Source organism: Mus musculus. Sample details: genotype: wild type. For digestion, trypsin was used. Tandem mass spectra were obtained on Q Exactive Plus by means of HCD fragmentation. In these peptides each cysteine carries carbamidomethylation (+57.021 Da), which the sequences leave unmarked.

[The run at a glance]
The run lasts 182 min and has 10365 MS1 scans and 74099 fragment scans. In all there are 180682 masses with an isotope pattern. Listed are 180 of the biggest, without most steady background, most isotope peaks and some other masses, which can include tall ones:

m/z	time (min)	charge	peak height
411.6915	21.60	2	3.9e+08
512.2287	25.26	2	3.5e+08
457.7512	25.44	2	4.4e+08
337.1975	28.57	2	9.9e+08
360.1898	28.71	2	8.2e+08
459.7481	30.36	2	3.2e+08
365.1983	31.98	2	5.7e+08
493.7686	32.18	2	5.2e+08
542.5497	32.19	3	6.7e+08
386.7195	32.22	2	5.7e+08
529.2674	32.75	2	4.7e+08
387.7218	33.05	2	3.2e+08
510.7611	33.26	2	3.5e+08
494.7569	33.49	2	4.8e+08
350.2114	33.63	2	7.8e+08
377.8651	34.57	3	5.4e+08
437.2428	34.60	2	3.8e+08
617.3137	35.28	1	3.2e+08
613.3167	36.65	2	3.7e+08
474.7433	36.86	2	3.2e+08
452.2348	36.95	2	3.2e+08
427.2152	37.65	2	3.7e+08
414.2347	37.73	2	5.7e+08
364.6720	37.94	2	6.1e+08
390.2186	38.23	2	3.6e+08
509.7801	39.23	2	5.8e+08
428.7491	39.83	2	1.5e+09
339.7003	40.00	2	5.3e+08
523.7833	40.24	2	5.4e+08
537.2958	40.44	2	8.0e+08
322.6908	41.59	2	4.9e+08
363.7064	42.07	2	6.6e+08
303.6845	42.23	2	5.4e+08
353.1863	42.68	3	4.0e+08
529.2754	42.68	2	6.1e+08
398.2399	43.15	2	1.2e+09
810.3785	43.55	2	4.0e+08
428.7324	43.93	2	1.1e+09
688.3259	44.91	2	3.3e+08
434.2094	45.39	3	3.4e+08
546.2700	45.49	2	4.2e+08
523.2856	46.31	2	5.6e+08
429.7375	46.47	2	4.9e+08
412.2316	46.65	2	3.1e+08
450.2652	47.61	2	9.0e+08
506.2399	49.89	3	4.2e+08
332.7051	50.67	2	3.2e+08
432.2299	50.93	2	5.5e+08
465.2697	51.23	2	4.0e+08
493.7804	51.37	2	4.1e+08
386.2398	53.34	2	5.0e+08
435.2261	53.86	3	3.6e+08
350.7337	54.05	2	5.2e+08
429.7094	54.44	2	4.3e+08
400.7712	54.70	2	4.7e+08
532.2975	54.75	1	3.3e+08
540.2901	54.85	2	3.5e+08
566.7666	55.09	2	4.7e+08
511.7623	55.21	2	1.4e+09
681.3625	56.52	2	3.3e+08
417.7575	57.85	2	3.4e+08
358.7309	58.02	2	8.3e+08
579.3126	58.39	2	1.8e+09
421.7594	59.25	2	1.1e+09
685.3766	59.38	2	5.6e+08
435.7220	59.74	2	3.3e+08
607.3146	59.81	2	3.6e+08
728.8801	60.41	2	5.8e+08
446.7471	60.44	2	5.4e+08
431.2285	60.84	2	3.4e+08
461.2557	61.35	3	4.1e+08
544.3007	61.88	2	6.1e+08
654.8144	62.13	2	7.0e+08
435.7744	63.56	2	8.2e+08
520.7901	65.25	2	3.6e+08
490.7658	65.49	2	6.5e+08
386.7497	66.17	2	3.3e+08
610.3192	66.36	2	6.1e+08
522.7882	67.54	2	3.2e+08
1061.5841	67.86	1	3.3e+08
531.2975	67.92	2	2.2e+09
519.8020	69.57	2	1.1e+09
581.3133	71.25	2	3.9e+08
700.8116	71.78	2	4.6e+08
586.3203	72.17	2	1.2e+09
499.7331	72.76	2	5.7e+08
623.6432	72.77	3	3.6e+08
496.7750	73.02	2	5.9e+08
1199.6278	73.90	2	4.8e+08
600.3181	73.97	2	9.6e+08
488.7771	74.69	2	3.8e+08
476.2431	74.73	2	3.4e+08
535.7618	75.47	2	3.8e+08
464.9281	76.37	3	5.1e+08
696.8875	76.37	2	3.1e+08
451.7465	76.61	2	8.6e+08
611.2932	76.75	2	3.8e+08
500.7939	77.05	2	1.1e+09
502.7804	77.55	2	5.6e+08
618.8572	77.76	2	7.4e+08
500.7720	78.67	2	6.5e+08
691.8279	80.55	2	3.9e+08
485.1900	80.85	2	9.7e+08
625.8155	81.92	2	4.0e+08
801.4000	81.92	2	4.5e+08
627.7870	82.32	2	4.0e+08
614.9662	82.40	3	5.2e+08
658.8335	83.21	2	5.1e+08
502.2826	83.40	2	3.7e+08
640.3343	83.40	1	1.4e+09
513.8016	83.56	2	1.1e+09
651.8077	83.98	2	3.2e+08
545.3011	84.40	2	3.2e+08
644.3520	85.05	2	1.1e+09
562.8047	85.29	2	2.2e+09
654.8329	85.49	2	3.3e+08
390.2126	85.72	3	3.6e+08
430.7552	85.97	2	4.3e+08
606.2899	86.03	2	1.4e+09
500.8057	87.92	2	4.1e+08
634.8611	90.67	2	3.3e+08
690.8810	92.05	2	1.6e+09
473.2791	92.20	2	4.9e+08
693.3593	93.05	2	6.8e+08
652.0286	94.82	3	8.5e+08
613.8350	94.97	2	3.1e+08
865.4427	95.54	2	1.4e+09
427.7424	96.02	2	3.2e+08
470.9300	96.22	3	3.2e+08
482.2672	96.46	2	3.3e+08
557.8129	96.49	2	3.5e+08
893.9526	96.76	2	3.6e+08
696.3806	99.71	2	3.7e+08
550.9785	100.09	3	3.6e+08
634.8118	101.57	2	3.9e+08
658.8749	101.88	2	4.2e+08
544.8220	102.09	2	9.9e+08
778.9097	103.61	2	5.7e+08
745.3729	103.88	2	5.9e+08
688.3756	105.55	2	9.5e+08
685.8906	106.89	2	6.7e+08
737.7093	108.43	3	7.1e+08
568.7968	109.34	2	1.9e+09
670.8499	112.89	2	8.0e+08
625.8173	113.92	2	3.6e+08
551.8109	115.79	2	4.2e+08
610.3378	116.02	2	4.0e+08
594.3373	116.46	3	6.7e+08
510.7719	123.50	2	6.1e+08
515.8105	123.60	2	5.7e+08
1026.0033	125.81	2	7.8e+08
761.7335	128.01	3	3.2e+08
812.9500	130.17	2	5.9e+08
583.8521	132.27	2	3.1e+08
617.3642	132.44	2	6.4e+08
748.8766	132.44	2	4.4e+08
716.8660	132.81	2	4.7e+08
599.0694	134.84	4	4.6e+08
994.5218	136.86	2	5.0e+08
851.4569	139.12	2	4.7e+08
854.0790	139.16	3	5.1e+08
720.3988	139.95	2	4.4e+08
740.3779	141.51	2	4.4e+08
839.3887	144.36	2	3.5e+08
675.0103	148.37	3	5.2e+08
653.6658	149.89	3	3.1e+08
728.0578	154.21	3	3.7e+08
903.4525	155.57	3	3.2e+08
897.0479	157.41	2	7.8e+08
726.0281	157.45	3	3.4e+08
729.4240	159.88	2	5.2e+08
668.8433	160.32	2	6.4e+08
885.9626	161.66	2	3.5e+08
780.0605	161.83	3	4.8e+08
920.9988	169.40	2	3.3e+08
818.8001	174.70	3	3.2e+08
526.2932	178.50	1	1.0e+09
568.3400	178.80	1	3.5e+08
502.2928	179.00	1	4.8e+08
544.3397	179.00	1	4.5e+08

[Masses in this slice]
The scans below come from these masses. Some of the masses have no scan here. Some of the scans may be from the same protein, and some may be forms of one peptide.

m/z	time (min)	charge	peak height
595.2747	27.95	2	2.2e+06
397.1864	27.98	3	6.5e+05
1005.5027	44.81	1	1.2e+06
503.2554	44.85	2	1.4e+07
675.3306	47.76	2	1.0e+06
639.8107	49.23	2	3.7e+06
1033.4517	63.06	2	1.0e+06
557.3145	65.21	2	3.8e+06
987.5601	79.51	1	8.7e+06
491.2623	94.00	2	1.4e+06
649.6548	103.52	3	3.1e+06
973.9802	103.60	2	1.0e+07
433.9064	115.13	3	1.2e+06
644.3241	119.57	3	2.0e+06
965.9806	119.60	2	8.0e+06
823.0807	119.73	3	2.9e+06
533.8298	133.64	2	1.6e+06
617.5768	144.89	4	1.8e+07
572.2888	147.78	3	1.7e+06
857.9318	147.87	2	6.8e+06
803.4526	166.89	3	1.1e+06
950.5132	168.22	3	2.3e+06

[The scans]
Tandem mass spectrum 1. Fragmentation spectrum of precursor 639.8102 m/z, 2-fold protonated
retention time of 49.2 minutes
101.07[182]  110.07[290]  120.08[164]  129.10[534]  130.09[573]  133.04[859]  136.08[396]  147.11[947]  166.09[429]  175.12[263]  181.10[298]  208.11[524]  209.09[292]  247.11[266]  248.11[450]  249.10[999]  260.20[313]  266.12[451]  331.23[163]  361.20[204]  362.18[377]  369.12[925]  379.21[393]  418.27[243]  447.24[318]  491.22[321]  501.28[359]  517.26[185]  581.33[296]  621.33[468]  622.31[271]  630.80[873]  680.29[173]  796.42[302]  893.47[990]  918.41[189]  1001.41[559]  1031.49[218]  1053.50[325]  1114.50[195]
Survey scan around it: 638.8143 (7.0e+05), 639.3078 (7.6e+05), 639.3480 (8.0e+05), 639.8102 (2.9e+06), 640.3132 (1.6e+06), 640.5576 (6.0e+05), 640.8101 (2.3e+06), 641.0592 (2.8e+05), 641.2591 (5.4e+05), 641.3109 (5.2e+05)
Best match: QPCPSQYSAIK 0.99
From: 3'(2'),5'-bisphosphate nucleotidase 1 (Bpnt1, Q9Z0S1)
Fragment matches:
101.07[182][a1]  110.07[290][n/a]  120.08[164][n/a]  129.10[534][y1-H2O]  130.09[573][y1-NH3]  133.04[859][imm C(cam)]  136.08[396][imm Y]  147.11[947][y1]  166.09[429][n/a]  175.12[263][n/a]  181.10[298][n/a]  208.11[524][b2-H2O]  209.09[292][b2-NH3]  247.11[266][n/a]  248.11[450][n/a]  249.10[999][n/a]  260.20[313][y2]  266.12[451][n/a]  331.23[163][y3]  361.20[204][n/a]  362.18[377][n/a]  369.12[925][b3-NH3]  379.21[393][n/a]  418.27[243][y4]  447.24[318][y8++]  491.22[321][n/a]  501.28[359][n/a]  517.26[185][n/a]  581.33[296][y5]  621.33[468][n/a]  622.31[271][n/a]  630.80[873][parent-H2O++]  680.29[173][b6-H2O]  796.42[302][y7]  893.47[990][y8]  918.41[189][n/a]  1001.41[559][b9-H2O]  1031.49[218][n/a]  1053.50[325][y9]  1114.50[195][b10-H2O]

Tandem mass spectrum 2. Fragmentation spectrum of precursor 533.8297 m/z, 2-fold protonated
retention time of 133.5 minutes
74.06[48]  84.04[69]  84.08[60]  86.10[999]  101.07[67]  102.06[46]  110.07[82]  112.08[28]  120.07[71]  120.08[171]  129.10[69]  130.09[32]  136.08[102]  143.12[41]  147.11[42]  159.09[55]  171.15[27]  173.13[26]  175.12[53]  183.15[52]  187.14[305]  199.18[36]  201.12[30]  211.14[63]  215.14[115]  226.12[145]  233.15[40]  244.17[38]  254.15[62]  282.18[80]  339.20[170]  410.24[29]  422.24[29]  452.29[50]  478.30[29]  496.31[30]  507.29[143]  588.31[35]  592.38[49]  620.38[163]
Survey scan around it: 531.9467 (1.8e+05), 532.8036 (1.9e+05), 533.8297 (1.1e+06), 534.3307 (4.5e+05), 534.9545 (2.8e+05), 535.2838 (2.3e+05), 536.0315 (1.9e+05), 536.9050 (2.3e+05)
Best match: TLPLAPQLIT 0.55
From: NADH-ubiquinone oxidoreductase chain 2 (mt-Nd2, P03893), if the peptide is right
Fragment matches:
74.06[48][a1]  84.04[69][imm Q-NH3]  84.08[60][n/a]  86.10[999][imm L/I]  101.07[67][imm Q]  102.06[46][y1-H2O]  110.07[82][n/a]  112.08[28][n/a]  120.07[71][y1]  120.08[171][n/a]  129.10[69][n/a]  130.09[32][n/a]  136.08[102][n/a]  143.12[41][n/a]  147.11[42][n/a]  159.09[55][n/a]  171.15[27][n/a]  173.13[26][n/a]  175.12[53][n/a]  183.15[52][int. LP-CO]  187.14[305][a2]  199.18[36][n/a]  201.12[30][n/a]  211.14[63][int. LP]  215.14[115][b2]  226.12[145][int. PQ]  233.15[40][y2]  244.17[38][n/a]  254.15[62][n/a]  282.18[80][int. PLA]  339.20[170][int. PQL]  410.24[29][int. LAPQ]  422.24[29][n/a]  452.29[50][int. PQLI]  478.30[29][b5-H2O]  496.31[30][b5]  507.29[143][int. PLAPQ]  588.31[35][n/a]  592.38[49][n/a]  620.38[163][int. PLAPQL]

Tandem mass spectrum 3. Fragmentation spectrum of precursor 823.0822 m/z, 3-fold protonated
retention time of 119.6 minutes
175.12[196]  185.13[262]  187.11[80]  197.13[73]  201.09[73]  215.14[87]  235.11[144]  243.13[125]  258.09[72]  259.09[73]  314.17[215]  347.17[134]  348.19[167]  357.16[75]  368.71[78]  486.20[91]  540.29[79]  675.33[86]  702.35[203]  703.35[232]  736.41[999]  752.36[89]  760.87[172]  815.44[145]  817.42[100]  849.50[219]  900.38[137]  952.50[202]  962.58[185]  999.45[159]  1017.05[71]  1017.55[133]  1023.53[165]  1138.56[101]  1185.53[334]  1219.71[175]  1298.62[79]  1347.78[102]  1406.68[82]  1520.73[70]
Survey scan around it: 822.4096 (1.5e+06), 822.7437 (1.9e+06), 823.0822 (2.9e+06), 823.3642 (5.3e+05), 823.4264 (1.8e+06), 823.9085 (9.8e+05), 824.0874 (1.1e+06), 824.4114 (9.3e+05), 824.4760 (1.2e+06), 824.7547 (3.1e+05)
Best match: VSSCPCVETVQGSLLIPVHVER as its M+1 isotope 0.70; else VSSCPCVETVQ[+0.9840]GSLLIPVHVER 0.05
Deamidation and a 13C precursor both add about 1 Da.
From: Plexin-B1 (Plxnb1, Q8CJH3), if the peptide is right
Fragment matches (first sequence):
175.12[196][y1]  185.13[262][n/a]  187.11[80][b2]  197.13[73][n/a]  201.09[73][n/a]  215.14[87][n/a]  235.11[144][n/a]  243.13[125][n/a]  258.09[72][n/a]  259.09[73][n/a]  314.17[215][n/a]  347.17[134][n/a]  348.19[167][n/a]  357.16[75][int. PCV]  368.71[78][y6++]  486.20[91][int. PCVE]  540.29[79][y4]  675.33[86][n/a]  702.35[203][n/a]  703.35[232][n/a]  736.41[999][y6]  752.36[89][n/a]  760.87[172][n/a]  815.44[145][n/a]  817.42[100][n/a]  849.50[219][y7]  900.38[137][n/a]  952.50[202][n/a]  962.58[185][y8]  999.45[159][n/a]  1017.05[71][y18++]  1017.55[133][y18++ isotope]  1023.53[165][n/a]  1138.56[101][n/a]  1185.53[334][n/a]  1219.71[175][y11]  1298.62[79][n/a]  1347.78[102][y12]  1406.68[82][n/a]  1520.73[70][n/a]

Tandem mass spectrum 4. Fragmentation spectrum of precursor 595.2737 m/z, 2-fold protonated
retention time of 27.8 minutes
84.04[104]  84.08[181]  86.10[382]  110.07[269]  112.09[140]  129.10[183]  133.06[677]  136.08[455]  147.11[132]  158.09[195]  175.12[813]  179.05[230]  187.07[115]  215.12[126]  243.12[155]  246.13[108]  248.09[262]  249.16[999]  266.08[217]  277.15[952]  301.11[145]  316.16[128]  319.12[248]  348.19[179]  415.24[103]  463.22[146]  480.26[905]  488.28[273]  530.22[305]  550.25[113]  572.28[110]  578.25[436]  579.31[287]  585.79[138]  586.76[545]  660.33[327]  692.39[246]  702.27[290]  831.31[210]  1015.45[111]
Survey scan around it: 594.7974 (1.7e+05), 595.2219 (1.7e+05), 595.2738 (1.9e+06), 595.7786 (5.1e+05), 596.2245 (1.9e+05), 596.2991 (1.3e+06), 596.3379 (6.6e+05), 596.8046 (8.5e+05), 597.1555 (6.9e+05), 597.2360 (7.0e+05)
Best match: REEDGDELAR 0.90
From: Oxygen-dependent coproporphyrinogen-III oxidase, mitochondrial (Cpox, P36552)
Fragment matches:
84.04[104][imm E-H2O]  84.08[181][n/a]  86.10[382][imm L/I]  110.07[269][n/a]  112.09[140][imm R-NH3]  129.10[183][n/a]  133.06[677][n/a]  136.08[455][n/a]  147.11[132][n/a]  158.09[195][y1-NH3]  175.12[813][y1]  179.05[230][n/a]  187.07[115][n/a]  215.12[126][n/a]  243.12[155][n/a]  246.13[108][n/a]  248.09[262][n/a]  249.16[999][n/a]  266.08[217][n/a]  277.15[952][n/a]  301.11[145][n/a]  316.16[128][n/a]  319.12[248][n/a]  348.19[179][n/a]  415.24[103][n/a]  463.22[146][n/a]  480.26[905][n/a]  488.28[273][y4]  530.22[305][b4]  550.25[113][n/a]  572.28[110][n/a]  578.25[436][n/a]  579.31[287][n/a]  585.79[138][n/a]  586.76[545][parent-NH3++]  660.33[327][y6]  692.39[246][n/a]  702.27[290][b6]  831.31[210][b7]  1015.45[111][n/a]

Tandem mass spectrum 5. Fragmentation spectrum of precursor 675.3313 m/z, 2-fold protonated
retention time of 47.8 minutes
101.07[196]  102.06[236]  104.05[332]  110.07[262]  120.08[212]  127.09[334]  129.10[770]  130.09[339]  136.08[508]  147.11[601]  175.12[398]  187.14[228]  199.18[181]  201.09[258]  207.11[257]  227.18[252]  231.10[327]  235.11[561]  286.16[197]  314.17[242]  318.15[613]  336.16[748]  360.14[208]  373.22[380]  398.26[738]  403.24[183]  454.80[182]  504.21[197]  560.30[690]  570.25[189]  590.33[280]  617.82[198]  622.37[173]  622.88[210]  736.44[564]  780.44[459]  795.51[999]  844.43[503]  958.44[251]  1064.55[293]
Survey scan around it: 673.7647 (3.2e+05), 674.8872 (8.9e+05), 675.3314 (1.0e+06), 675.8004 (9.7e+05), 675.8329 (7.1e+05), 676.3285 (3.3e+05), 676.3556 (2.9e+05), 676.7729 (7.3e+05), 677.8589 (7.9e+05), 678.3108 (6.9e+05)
Best match: DDDRITLEGSTK 0.90
From: Sodium channel regulatory subunit beta-4 (Scn4b, Q7M729)
Fragment matches:
101.07[196][n/a]  102.06[236][imm E]  104.05[332][n/a]  110.07[262][n/a]  120.08[212][n/a]  127.09[334][n/a]  129.10[770][y1-H2O]  130.09[339][y1-NH3]  136.08[508][n/a]  147.11[601][y1]  175.12[398][n/a]  187.14[228][n/a]  199.18[181][n/a]  201.09[258][n/a]  207.11[257][n/a]  227.18[252][n/a]  231.10[327][n/a]  235.11[561][n/a]  286.16[197][n/a]  314.17[242][n/a]  318.15[613][n/a]  336.16[748][n/a]  360.14[208][n/a]  373.22[380][n/a]  398.26[738][n/a]  403.24[183][n/a]  454.80[182][n/a]  504.21[197][n/a]  560.30[690][y10++]  570.25[189][n/a]  590.33[280][n/a]  617.82[198][y11++]  622.37[173][n/a]  622.88[210][n/a]  736.44[564][n/a]  780.44[459][n/a]  795.51[999][n/a]  844.43[503][n/a]  958.44[251][b8]  1064.55[293][n/a]

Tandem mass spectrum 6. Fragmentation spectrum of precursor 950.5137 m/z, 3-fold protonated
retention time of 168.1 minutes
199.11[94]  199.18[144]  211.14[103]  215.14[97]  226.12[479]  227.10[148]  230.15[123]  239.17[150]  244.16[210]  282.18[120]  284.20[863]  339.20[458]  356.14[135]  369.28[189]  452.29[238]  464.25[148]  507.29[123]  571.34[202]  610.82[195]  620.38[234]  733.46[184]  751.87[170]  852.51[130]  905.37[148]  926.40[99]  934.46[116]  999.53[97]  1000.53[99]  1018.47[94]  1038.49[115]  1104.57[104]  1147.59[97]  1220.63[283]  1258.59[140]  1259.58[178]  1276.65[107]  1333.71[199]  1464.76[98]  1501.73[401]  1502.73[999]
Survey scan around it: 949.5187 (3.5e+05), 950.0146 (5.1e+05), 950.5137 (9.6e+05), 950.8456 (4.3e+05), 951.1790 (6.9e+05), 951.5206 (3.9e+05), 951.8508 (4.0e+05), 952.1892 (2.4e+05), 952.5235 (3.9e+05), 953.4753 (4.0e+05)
Best match: TKPNLM[+15.9949]FSTLAIMSTMTLPLAPQLIT 0.90
From: NADH-ubiquinone oxidoreductase chain 2 (mt-Nd2, P03893)
Fragment matches:
199.11[94][n/a]  199.18[144][n/a]  211.14[103][n/a]  215.14[97][y2-H2O]  226.12[479][n/a]  227.10[148][n/a]  230.15[123][b2]  239.17[150][n/a]  244.16[210][n/a]  282.18[120][n/a]  284.20[863][n/a]  339.20[458][n/a]  356.14[135][n/a]  369.28[189][n/a]  452.29[238][n/a]  464.25[148][n/a]  507.29[123][n/a]  571.34[202][y5]  610.82[195][b11++]  620.38[234][n/a]  733.46[184][n/a]  751.87[170][n/a]  852.51[130][y8]  905.37[148][n/a]  926.40[99][n/a]  934.46[116][n/a]  999.53[97][n/a]  1000.53[99][n/a]  1018.47[94][n/a]  1038.49[115][n/a]  1104.57[104][b20++]  1147.59[97][n/a]  1220.63[283][b11]  1258.59[140][n/a]  1259.58[178][n/a]  1276.65[107][n/a]  1333.71[199][b12]  1464.76[98][b13]  1501.73[401][n/a]  1502.73[999][n/a]

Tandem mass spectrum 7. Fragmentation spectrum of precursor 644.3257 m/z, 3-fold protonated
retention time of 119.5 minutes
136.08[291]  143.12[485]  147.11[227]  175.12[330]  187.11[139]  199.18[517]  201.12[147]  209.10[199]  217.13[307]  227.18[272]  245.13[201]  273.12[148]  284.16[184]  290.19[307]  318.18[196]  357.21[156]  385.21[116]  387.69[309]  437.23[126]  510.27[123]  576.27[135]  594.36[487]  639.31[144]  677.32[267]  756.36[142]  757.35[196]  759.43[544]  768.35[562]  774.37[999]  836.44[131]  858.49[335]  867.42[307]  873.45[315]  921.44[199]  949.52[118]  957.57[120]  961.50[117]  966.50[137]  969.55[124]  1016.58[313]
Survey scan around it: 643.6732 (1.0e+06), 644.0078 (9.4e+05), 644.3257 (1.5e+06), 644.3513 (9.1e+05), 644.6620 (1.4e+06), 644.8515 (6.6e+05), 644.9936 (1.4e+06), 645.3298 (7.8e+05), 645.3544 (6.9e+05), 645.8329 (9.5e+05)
Best match: LIYSTSLTMFPTNNNSK 0.90
From: NADH-ubiquinone oxidoreductase chain 2 (mt-Nd2, P03893)
Fragment matches:
136.08[291][imm Y]  143.12[485][n/a]  147.11[227][y1]  175.12[330][n/a]  187.11[139][n/a]  199.18[517][a2]  201.12[147][n/a]  209.10[199][n/a]  217.13[307][n/a]  227.18[272][b2]  245.13[201][n/a]  273.12[148][n/a]  284.16[184][n/a]  290.19[307][n/a]  318.18[196][n/a]  357.21[156][n/a]  385.21[116][n/a]  387.69[309][y7++]  437.23[126][n/a]  510.27[123][n/a]  576.27[135][y5]  594.36[487][n/a]  639.31[144][n/a]  677.32[267][y6]  756.36[142][y7-H2O]  757.35[196][y7-NH3]  759.43[544][n/a]  768.35[562][n/a]  774.37[999][y7]  836.44[131][n/a]  858.49[335][n/a]  867.42[307][n/a]  873.45[315][n/a]  921.44[199][y8]  949.52[118][n/a]  957.57[120][n/a]  961.50[117][n/a]  966.50[137][n/a]  969.55[124][n/a]  1016.58[313][n/a]

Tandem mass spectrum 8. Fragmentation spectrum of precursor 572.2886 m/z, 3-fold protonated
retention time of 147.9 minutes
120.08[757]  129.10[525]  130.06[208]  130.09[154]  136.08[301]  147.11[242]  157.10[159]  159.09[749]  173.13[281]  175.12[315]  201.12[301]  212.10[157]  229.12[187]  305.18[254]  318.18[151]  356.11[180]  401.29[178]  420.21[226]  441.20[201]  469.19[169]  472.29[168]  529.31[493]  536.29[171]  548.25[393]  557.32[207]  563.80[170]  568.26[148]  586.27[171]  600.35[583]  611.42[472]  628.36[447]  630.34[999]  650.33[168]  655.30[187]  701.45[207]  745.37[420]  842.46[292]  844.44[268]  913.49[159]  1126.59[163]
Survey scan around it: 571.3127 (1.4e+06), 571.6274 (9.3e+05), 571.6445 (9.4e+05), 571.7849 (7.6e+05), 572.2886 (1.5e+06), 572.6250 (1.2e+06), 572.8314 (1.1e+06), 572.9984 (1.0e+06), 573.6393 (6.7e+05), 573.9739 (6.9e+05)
Best match: EEDLVVWVDPLDGTK 0.99
From: 3'(2'),5'-bisphosphate nucleotidase 1 (Bpnt1, Q9Z0S1)
Fragment matches:
120.08[757][n/a]  129.10[525][y1-H2O]  130.06[208][n/a]  130.09[154][y1-NH3]  136.08[301][n/a]  147.11[242][y1]  157.10[159][n/a]  159.09[749][imm W]  173.13[281][n/a]  175.12[315][n/a]  201.12[301][n/a]  212.10[157][n/a]  229.12[187][n/a]  305.18[254][y3]  318.18[151][n/a]  356.11[180][b3-H2O]  401.29[178][n/a]  420.21[226][y4]  441.20[201][int. DPLD]  469.19[169][b4-H2O]  472.29[168][n/a]  529.31[493][n/a]  536.29[171][n/a]  548.25[393][n/a]  557.32[207][n/a]  563.80[170][n/a]  568.26[148][b5-H2O]  586.27[171][b5]  600.35[583][n/a]  611.42[472][n/a]  628.36[447][n/a]  630.34[999][y6]  650.33[168][n/a]  655.30[187][n/a]  701.45[207][n/a]  745.37[420][y7]  842.46[292][n/a]  844.44[268][y8]  913.49[159][n/a]  1126.59[163][n/a]

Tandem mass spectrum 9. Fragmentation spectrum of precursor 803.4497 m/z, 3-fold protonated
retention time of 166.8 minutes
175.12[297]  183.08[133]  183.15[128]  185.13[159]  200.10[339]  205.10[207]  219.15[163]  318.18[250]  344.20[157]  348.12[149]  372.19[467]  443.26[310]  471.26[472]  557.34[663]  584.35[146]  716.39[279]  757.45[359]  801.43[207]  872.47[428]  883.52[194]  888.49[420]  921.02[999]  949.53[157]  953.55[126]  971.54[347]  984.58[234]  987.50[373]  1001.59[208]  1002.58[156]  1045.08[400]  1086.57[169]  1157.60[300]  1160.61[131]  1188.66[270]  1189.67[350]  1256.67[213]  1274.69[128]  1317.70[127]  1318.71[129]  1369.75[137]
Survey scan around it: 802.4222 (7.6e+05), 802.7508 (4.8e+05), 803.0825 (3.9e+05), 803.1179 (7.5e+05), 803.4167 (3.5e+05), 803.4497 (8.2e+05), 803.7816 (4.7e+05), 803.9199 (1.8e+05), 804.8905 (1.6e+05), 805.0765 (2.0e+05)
Best match: FGLFTPGSRIESILMSLPLTAR as its M+2 isotope 0.90
From: Oxygen-dependent coproporphyrinogen-III oxidase, mitochondrial (Cpox, P36552)
Fragment matches:
175.12[297][y1]  183.08[133][n/a]  183.15[128][n/a]  185.13[159][n/a]  200.10[339][n/a]  205.10[207][b2]  219.15[163][n/a]  318.18[250][b3]  344.20[157][n/a]  348.12[149][n/a]  372.19[467][n/a]  443.26[310][y4-NH3]  471.26[472][n/a]  557.34[663][y5]  584.35[146][n/a]  716.39[279][n/a]  757.45[359][y7]  801.43[207][n/a]  872.47[428][n/a]  883.52[194][n/a]  888.49[420][y8]  921.02[999][y17++]  949.53[157][n/a]  953.55[126][n/a]  971.54[347][y18++]  984.58[234][n/a]  987.50[373][n/a]  1001.59[208][y9]  1002.58[156][n/a]  1045.08[400][y19++]  1086.57[169][n/a]  1157.60[300][n/a]  1160.61[131][n/a]  1188.66[270][n/a]  1189.67[350][n/a]  1256.67[213][n/a]  1274.69[128][n/a]  1317.70[127][n/a]  1318.71[129][n/a]  1369.75[137][n/a]

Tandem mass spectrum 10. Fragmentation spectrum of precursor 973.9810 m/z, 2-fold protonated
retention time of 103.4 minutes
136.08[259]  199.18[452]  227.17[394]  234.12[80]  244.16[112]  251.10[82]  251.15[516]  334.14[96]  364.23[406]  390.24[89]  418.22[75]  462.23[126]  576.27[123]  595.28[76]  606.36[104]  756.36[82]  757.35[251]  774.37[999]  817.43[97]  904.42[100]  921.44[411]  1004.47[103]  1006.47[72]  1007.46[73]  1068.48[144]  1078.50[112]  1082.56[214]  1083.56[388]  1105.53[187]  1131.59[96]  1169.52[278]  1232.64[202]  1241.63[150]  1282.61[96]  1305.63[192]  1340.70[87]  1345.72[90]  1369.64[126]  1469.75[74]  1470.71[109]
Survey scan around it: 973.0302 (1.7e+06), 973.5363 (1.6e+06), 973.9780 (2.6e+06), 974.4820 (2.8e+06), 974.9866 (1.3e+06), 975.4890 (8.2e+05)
Compared with scan 7, the neutral mass is about 15.99 Da heavier. Recurring here: that scan's b2, y5, y7 and y8.
Best match: LIYSTSLTM[+15.9949]FPTNNNSK 0.99
From: NADH-ubiquinone oxidoreductase chain 2 (mt-Nd2, P03893)
Fragment matches:
136.08[259][imm Y]  199.18[452][a2]  227.17[394][b2]  234.12[80][n/a]  244.16[112][n/a]  251.10[82][n/a]  251.15[516][n/a]  334.14[96][n/a]  364.23[406][n/a]  390.24[89][b3]  418.22[75][n/a]  462.23[126][y4]  576.27[123][y5]  595.28[76][n/a]  606.36[104][n/a]  756.36[82][y7-H2O]  757.35[251][y7-NH3]  774.37[999][y7]  817.43[97][n/a]  904.42[100][y8-NH3]  921.44[411][y8]  1004.47[103][y9-CH4SO]  1006.47[72][n/a]  1007.46[73][n/a]  1068.48[144][y9]  1078.50[112][n/a]  1082.56[214][n/a]  1083.56[388][n/a]  1105.53[187][y10-CH4SO]  1131.59[96][n/a]  1169.52[278][y10]  1232.64[202][n/a]  1241.63[150][n/a]  1282.61[96][y11]  1305.63[192][y12-CH4SO]  1340.70[87][n/a]  1345.72[90][n/a]  1369.64[126][y12]  1469.75[74][n/a]  1470.71[109][n/a]

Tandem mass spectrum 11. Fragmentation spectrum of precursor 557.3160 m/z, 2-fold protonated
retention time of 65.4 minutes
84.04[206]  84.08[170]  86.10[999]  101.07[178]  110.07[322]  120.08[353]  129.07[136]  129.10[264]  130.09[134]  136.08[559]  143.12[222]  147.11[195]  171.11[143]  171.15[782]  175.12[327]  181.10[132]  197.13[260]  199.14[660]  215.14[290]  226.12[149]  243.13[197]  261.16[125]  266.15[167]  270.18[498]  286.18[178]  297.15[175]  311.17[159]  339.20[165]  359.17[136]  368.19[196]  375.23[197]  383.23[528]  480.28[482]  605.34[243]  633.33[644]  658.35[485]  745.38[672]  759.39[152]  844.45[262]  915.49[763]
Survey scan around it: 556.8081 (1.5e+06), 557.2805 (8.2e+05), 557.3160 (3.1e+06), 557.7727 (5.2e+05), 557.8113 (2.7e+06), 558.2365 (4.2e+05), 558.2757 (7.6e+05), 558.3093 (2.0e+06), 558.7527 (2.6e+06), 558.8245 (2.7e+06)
Best match: VVAVSPAN[+0.9840]ISR 0.95
From: Plexin-B1 (Plxnb1, Q8CJH3)
Fragment matches:
84.04[206][n/a]  84.08[170][n/a]  86.10[999][imm L/I]  101.07[178][n/a]  110.07[322][n/a]  120.08[353][n/a]  129.07[136][n/a]  129.10[264][n/a]  130.09[134][n/a]  136.08[559][n/a]  143.12[222][int. VA-CO]  147.11[195][n/a]  171.11[143][int. VA]  171.15[782][a2]  175.12[327][y1]  181.10[132][n/a]  197.13[260][n/a]  199.14[660][b2]  215.14[290][n/a]  226.12[149][n/a]  243.13[197][n/a]  261.16[125][n/a]  266.15[167][n/a]  270.18[498][b3]  286.18[178][n/a]  297.15[175][n/a]  311.17[159][n/a]  339.20[165][n/a]  359.17[136][n/a]  368.19[196][n/a]  375.23[197][y3]  383.23[528][n/a]  480.28[482][n/a]  605.34[243][n/a]  633.33[644][n/a]  658.35[485][y6]  745.38[672][y7]  759.39[152][n/a]  844.45[262][y8]  915.49[763][y9]

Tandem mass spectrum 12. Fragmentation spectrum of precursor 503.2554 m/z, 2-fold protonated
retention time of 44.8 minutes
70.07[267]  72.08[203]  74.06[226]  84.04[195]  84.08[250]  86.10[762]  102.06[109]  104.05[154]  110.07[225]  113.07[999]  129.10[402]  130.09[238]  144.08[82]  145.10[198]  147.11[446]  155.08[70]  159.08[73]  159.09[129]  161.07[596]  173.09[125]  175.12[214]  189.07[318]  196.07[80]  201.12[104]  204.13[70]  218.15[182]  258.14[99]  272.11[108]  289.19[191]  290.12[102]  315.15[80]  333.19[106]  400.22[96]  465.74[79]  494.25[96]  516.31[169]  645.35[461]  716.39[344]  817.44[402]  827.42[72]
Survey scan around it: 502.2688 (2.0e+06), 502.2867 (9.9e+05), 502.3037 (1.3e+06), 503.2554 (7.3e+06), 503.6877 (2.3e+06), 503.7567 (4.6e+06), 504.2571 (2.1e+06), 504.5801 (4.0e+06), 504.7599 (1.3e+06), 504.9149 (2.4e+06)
Best match: GMTAENLAAK 0.99
From: 3-ketoacyl-CoA thiolase, mitochondrial (Acaa2, Q8BWT1)
Fragment matches:
70.07[267][n/a]  72.08[203][n/a]  74.06[226][imm T]  84.04[195][imm E-H2O]  84.08[250][imm K-NH3]  86.10[762][imm L/I]  102.06[109][imm E]  104.05[154][imm M]  110.07[225][n/a]  113.07[999][n/a]  129.10[402][y1-H2O]  130.09[238][y1-NH3]  144.08[82][n/a]  145.10[198][int. TA-CO]  147.11[446][y1]  155.08[70][int. TA-H2O]  159.08[73][n/a]  159.09[129][n/a]  161.07[596][a2]  173.09[125][int. TA]  175.12[214][n/a]  189.07[318][b2]  196.07[80][n/a]  201.12[104][y2-NH3]  204.13[70][n/a]  218.15[182][y2]  258.14[99][n/a]  272.11[108][b3-H2O]  289.19[191][y3]  290.12[102][b3]  315.15[80][n/a]  333.19[106][n/a]  400.22[96][y8-H2O++]  465.74[79][y9-H2O++]  494.25[96][parent-H2O++]  516.31[169][y5]  645.35[461][y6]  716.39[344][y7]  817.44[402][y8]  827.42[72][n/a]

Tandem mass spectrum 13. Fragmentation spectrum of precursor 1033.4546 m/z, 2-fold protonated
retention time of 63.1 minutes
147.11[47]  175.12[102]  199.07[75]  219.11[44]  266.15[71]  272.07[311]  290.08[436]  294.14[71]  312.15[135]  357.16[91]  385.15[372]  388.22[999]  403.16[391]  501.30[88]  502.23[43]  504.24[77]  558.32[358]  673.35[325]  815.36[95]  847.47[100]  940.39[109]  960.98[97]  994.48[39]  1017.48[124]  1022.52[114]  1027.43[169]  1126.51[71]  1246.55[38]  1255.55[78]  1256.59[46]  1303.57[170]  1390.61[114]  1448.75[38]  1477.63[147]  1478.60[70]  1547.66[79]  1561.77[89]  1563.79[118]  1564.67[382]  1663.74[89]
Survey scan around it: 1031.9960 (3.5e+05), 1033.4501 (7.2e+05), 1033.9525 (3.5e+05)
Best match: ECLVSSSGNDNTEN[+0.9840]GLPGSK 0.99
From: Sodium channel regulatory subunit beta-4 (Scn4b, Q7M729)
Fragment matches:
147.11[47][y1]  175.12[102][n/a]  199.07[75][n/a]  219.11[44][n/a]  266.15[71][n/a]  272.07[311][b2-H2O]  290.08[436][b2]  294.14[71][n/a]  312.15[135][n/a]  357.16[91][n/a]  385.15[372][b3-H2O]  388.22[999][y4]  403.16[391][b3]  501.30[88][y5]  502.23[43][b4]  504.24[77][n/a]  558.32[358][y6]  673.35[325][y7]  815.36[95][n/a]  847.47[100][n/a]  940.39[109][n/a]  960.98[97][n/a]  994.48[39][n/a]  1017.48[124][y10]  1022.52[114][n/a]  1027.43[169][n/a]  1126.51[71][n/a]  1246.55[38][y12]  1255.55[78][n/a]  1256.59[46][n/a]  1303.57[170][y13]  1390.61[114][y14]  1448.75[38][n/a]  1477.63[147][y15]  1478.60[70][n/a]  1547.66[79][n/a]  1561.77[89][n/a]  1563.79[118][n/a]  1564.67[382][y16]  1663.74[89][y17]

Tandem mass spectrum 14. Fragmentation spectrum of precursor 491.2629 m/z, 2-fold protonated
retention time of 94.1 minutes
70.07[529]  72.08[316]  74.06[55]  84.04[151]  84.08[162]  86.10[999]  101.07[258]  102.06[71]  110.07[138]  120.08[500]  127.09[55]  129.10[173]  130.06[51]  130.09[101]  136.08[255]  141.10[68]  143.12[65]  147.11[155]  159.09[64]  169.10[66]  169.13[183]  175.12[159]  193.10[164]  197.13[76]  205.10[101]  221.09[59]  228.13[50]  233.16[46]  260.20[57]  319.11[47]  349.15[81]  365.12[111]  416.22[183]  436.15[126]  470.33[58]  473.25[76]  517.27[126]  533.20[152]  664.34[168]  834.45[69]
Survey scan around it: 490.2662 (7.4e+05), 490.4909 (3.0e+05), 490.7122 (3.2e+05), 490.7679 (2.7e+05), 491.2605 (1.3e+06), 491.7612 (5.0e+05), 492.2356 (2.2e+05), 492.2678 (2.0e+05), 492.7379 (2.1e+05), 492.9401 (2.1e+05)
Best match: FGLFTPGSR 0.99
From: Oxygen-dependent coproporphyrinogen-III oxidase, mitochondrial (Cpox, P36552)
Fragment matches:
70.07[529][imm P]  72.08[316][n/a]  74.06[55][imm T]  84.04[151][n/a]  84.08[162][n/a]  86.10[999][imm L/I]  101.07[258][n/a]  102.06[71][n/a]  110.07[138][n/a]  120.08[500][imm F]  127.09[55][n/a]  129.10[173][n/a]  130.06[51][n/a]  130.09[101][n/a]  136.08[255][n/a]  141.10[68][n/a]  143.12[65][n/a]  147.11[155][n/a]  159.09[64][n/a]  169.10[66][n/a]  169.13[183][n/a]  175.12[159][y1]  193.10[164][n/a]  197.13[76][n/a]  205.10[101][b2]  221.09[59][n/a]  228.13[50][n/a]  233.16[46][n/a]  260.20[57][n/a]  319.11[47][n/a]  349.15[81][n/a]  365.12[111][n/a]  416.22[183][y4]  436.15[126][n/a]  470.33[58][n/a]  473.25[76][n/a]  517.27[126][y5]  533.20[152][n/a]  664.34[168][y6]  834.45[69][y8]

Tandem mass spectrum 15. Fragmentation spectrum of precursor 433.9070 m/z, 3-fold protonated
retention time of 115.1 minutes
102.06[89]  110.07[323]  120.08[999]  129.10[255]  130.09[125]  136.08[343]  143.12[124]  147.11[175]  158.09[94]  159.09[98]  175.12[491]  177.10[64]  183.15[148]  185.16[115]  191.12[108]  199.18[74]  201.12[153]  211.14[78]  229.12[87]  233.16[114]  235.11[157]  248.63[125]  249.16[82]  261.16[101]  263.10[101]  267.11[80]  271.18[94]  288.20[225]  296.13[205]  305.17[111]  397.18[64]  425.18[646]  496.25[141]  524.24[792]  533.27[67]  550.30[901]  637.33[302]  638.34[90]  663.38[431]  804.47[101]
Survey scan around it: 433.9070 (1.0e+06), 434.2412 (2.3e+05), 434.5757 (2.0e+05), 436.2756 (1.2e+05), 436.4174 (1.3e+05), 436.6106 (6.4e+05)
Best match: SAHEVILDFIR 0.99
From: Spire type actin nucleation factor 1 (Spire1, A0A5H1ZRL1)
Fragment matches:
102.06[89][imm E]  110.07[323][imm H]  120.08[999][imm F]  129.10[255][n/a]  130.09[125][n/a]  136.08[343][n/a]  143.12[124][n/a]  147.11[175][n/a]  158.09[94][y1-NH3]  159.09[98][n/a]  175.12[491][y1]  177.10[64][n/a]  183.15[148][n/a]  185.16[115][n/a]  191.12[108][n/a]  199.18[74][n/a]  201.12[153][int. EV-CO]  211.14[78][n/a]  229.12[87][int. EV]  233.16[114][int. FI-CO]  235.11[157][int. DF-CO]  248.63[125][n/a]  249.16[82][n/a]  261.16[101][int. FI]  263.10[101][int. DF]  267.11[80][int. HE]  271.18[94][y2-NH3]  288.20[225][y2]  296.13[205][b3]  305.17[111][n/a]  397.18[64][a4]  425.18[646][b4]  496.25[141][a5]  524.24[792][b5]  533.27[67][y4-NH3]  550.30[901][y4]  637.33[302][b6]  638.34[90][n/a]  663.38[431][y5]  804.47[101][n/a]

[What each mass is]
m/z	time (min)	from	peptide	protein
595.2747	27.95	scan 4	REEDGDELAR	Cpox
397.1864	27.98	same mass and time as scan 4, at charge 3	REEDGDELAR	Cpox
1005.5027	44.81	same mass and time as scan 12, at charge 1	GMTAENLAAK	Acaa2
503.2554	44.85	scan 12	GMTAENLAAK	Acaa2
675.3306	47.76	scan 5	DDDRITLEGSTK	Scn4b
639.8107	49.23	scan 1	QPCPSQYSAIK	Bpnt1
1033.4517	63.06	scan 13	ECLVSSSGNDNTEN[+0.9840]GLPGSK	Scn4b
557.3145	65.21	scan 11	VVAVSPAN[+0.9840]ISR	Plxnb1
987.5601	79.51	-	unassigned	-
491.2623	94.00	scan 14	FGLFTPGSR	Cpox
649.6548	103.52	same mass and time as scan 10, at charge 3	LIYSTSLTM[+15.9949]FPTNNNSK	mt-Nd2
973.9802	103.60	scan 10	LIYSTSLTM[+15.9949]FPTNNNSK	mt-Nd2
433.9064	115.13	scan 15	SAHEVILDFIR	Spire1
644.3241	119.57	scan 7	LIYSTSLTMFPTNNNSK	mt-Nd2
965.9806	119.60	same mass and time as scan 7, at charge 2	LIYSTSLTMFPTNNNSK	mt-Nd2
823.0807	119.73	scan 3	VSSCPCVETVQGSLLIPVHVER as its M+1 isotope (uncertain)	Plxnb1, if the peptide is right
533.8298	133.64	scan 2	TLPLAPQLIT (uncertain)	mt-Nd2, if the peptide is right
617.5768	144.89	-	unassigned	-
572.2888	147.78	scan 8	EEDLVVWVDPLDGTK	Bpnt1
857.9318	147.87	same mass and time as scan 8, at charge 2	EEDLVVWVDPLDGTK	Bpnt1
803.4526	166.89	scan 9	FGLFTPGSRIESILMSLPLTAR as its M+2 isotope	Cpox
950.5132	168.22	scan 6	TKPNLM[+15.9949]FSTLAIMSTMTLPLAPQLIT	mt-Nd2

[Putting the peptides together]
- Scans 1 and 8: 2 peptides of 3'(2'),5'-bisphosphate nucleotidase 1 (Bpnt1, Q9Z0S1). These scans cover residues 98-123 of its 308 residues.
- Scans 4, 9 and 14: 3 peptides of Oxygen-dependent coproporphyrinogen-III oxidase, mitochondrial (Cpox, P36552). These scans cover residues 105-114 and 394-415 of its 443 residues.
- Scans 5 and 13: 2 peptides of Sodium channel regulatory subunit beta-4 (Scn4b, Q7M729). These scans cover residues 97-108 and 200-219 of its 228 residues.
- Scans 6, 7 and 10: 2 peptides of NADH-ubiquinone oxidoreductase chain 2 (mt-Nd2, P03893). These scans cover residues 296-312 and 320-345 of its 345 residues. Scan 2 may belong here too.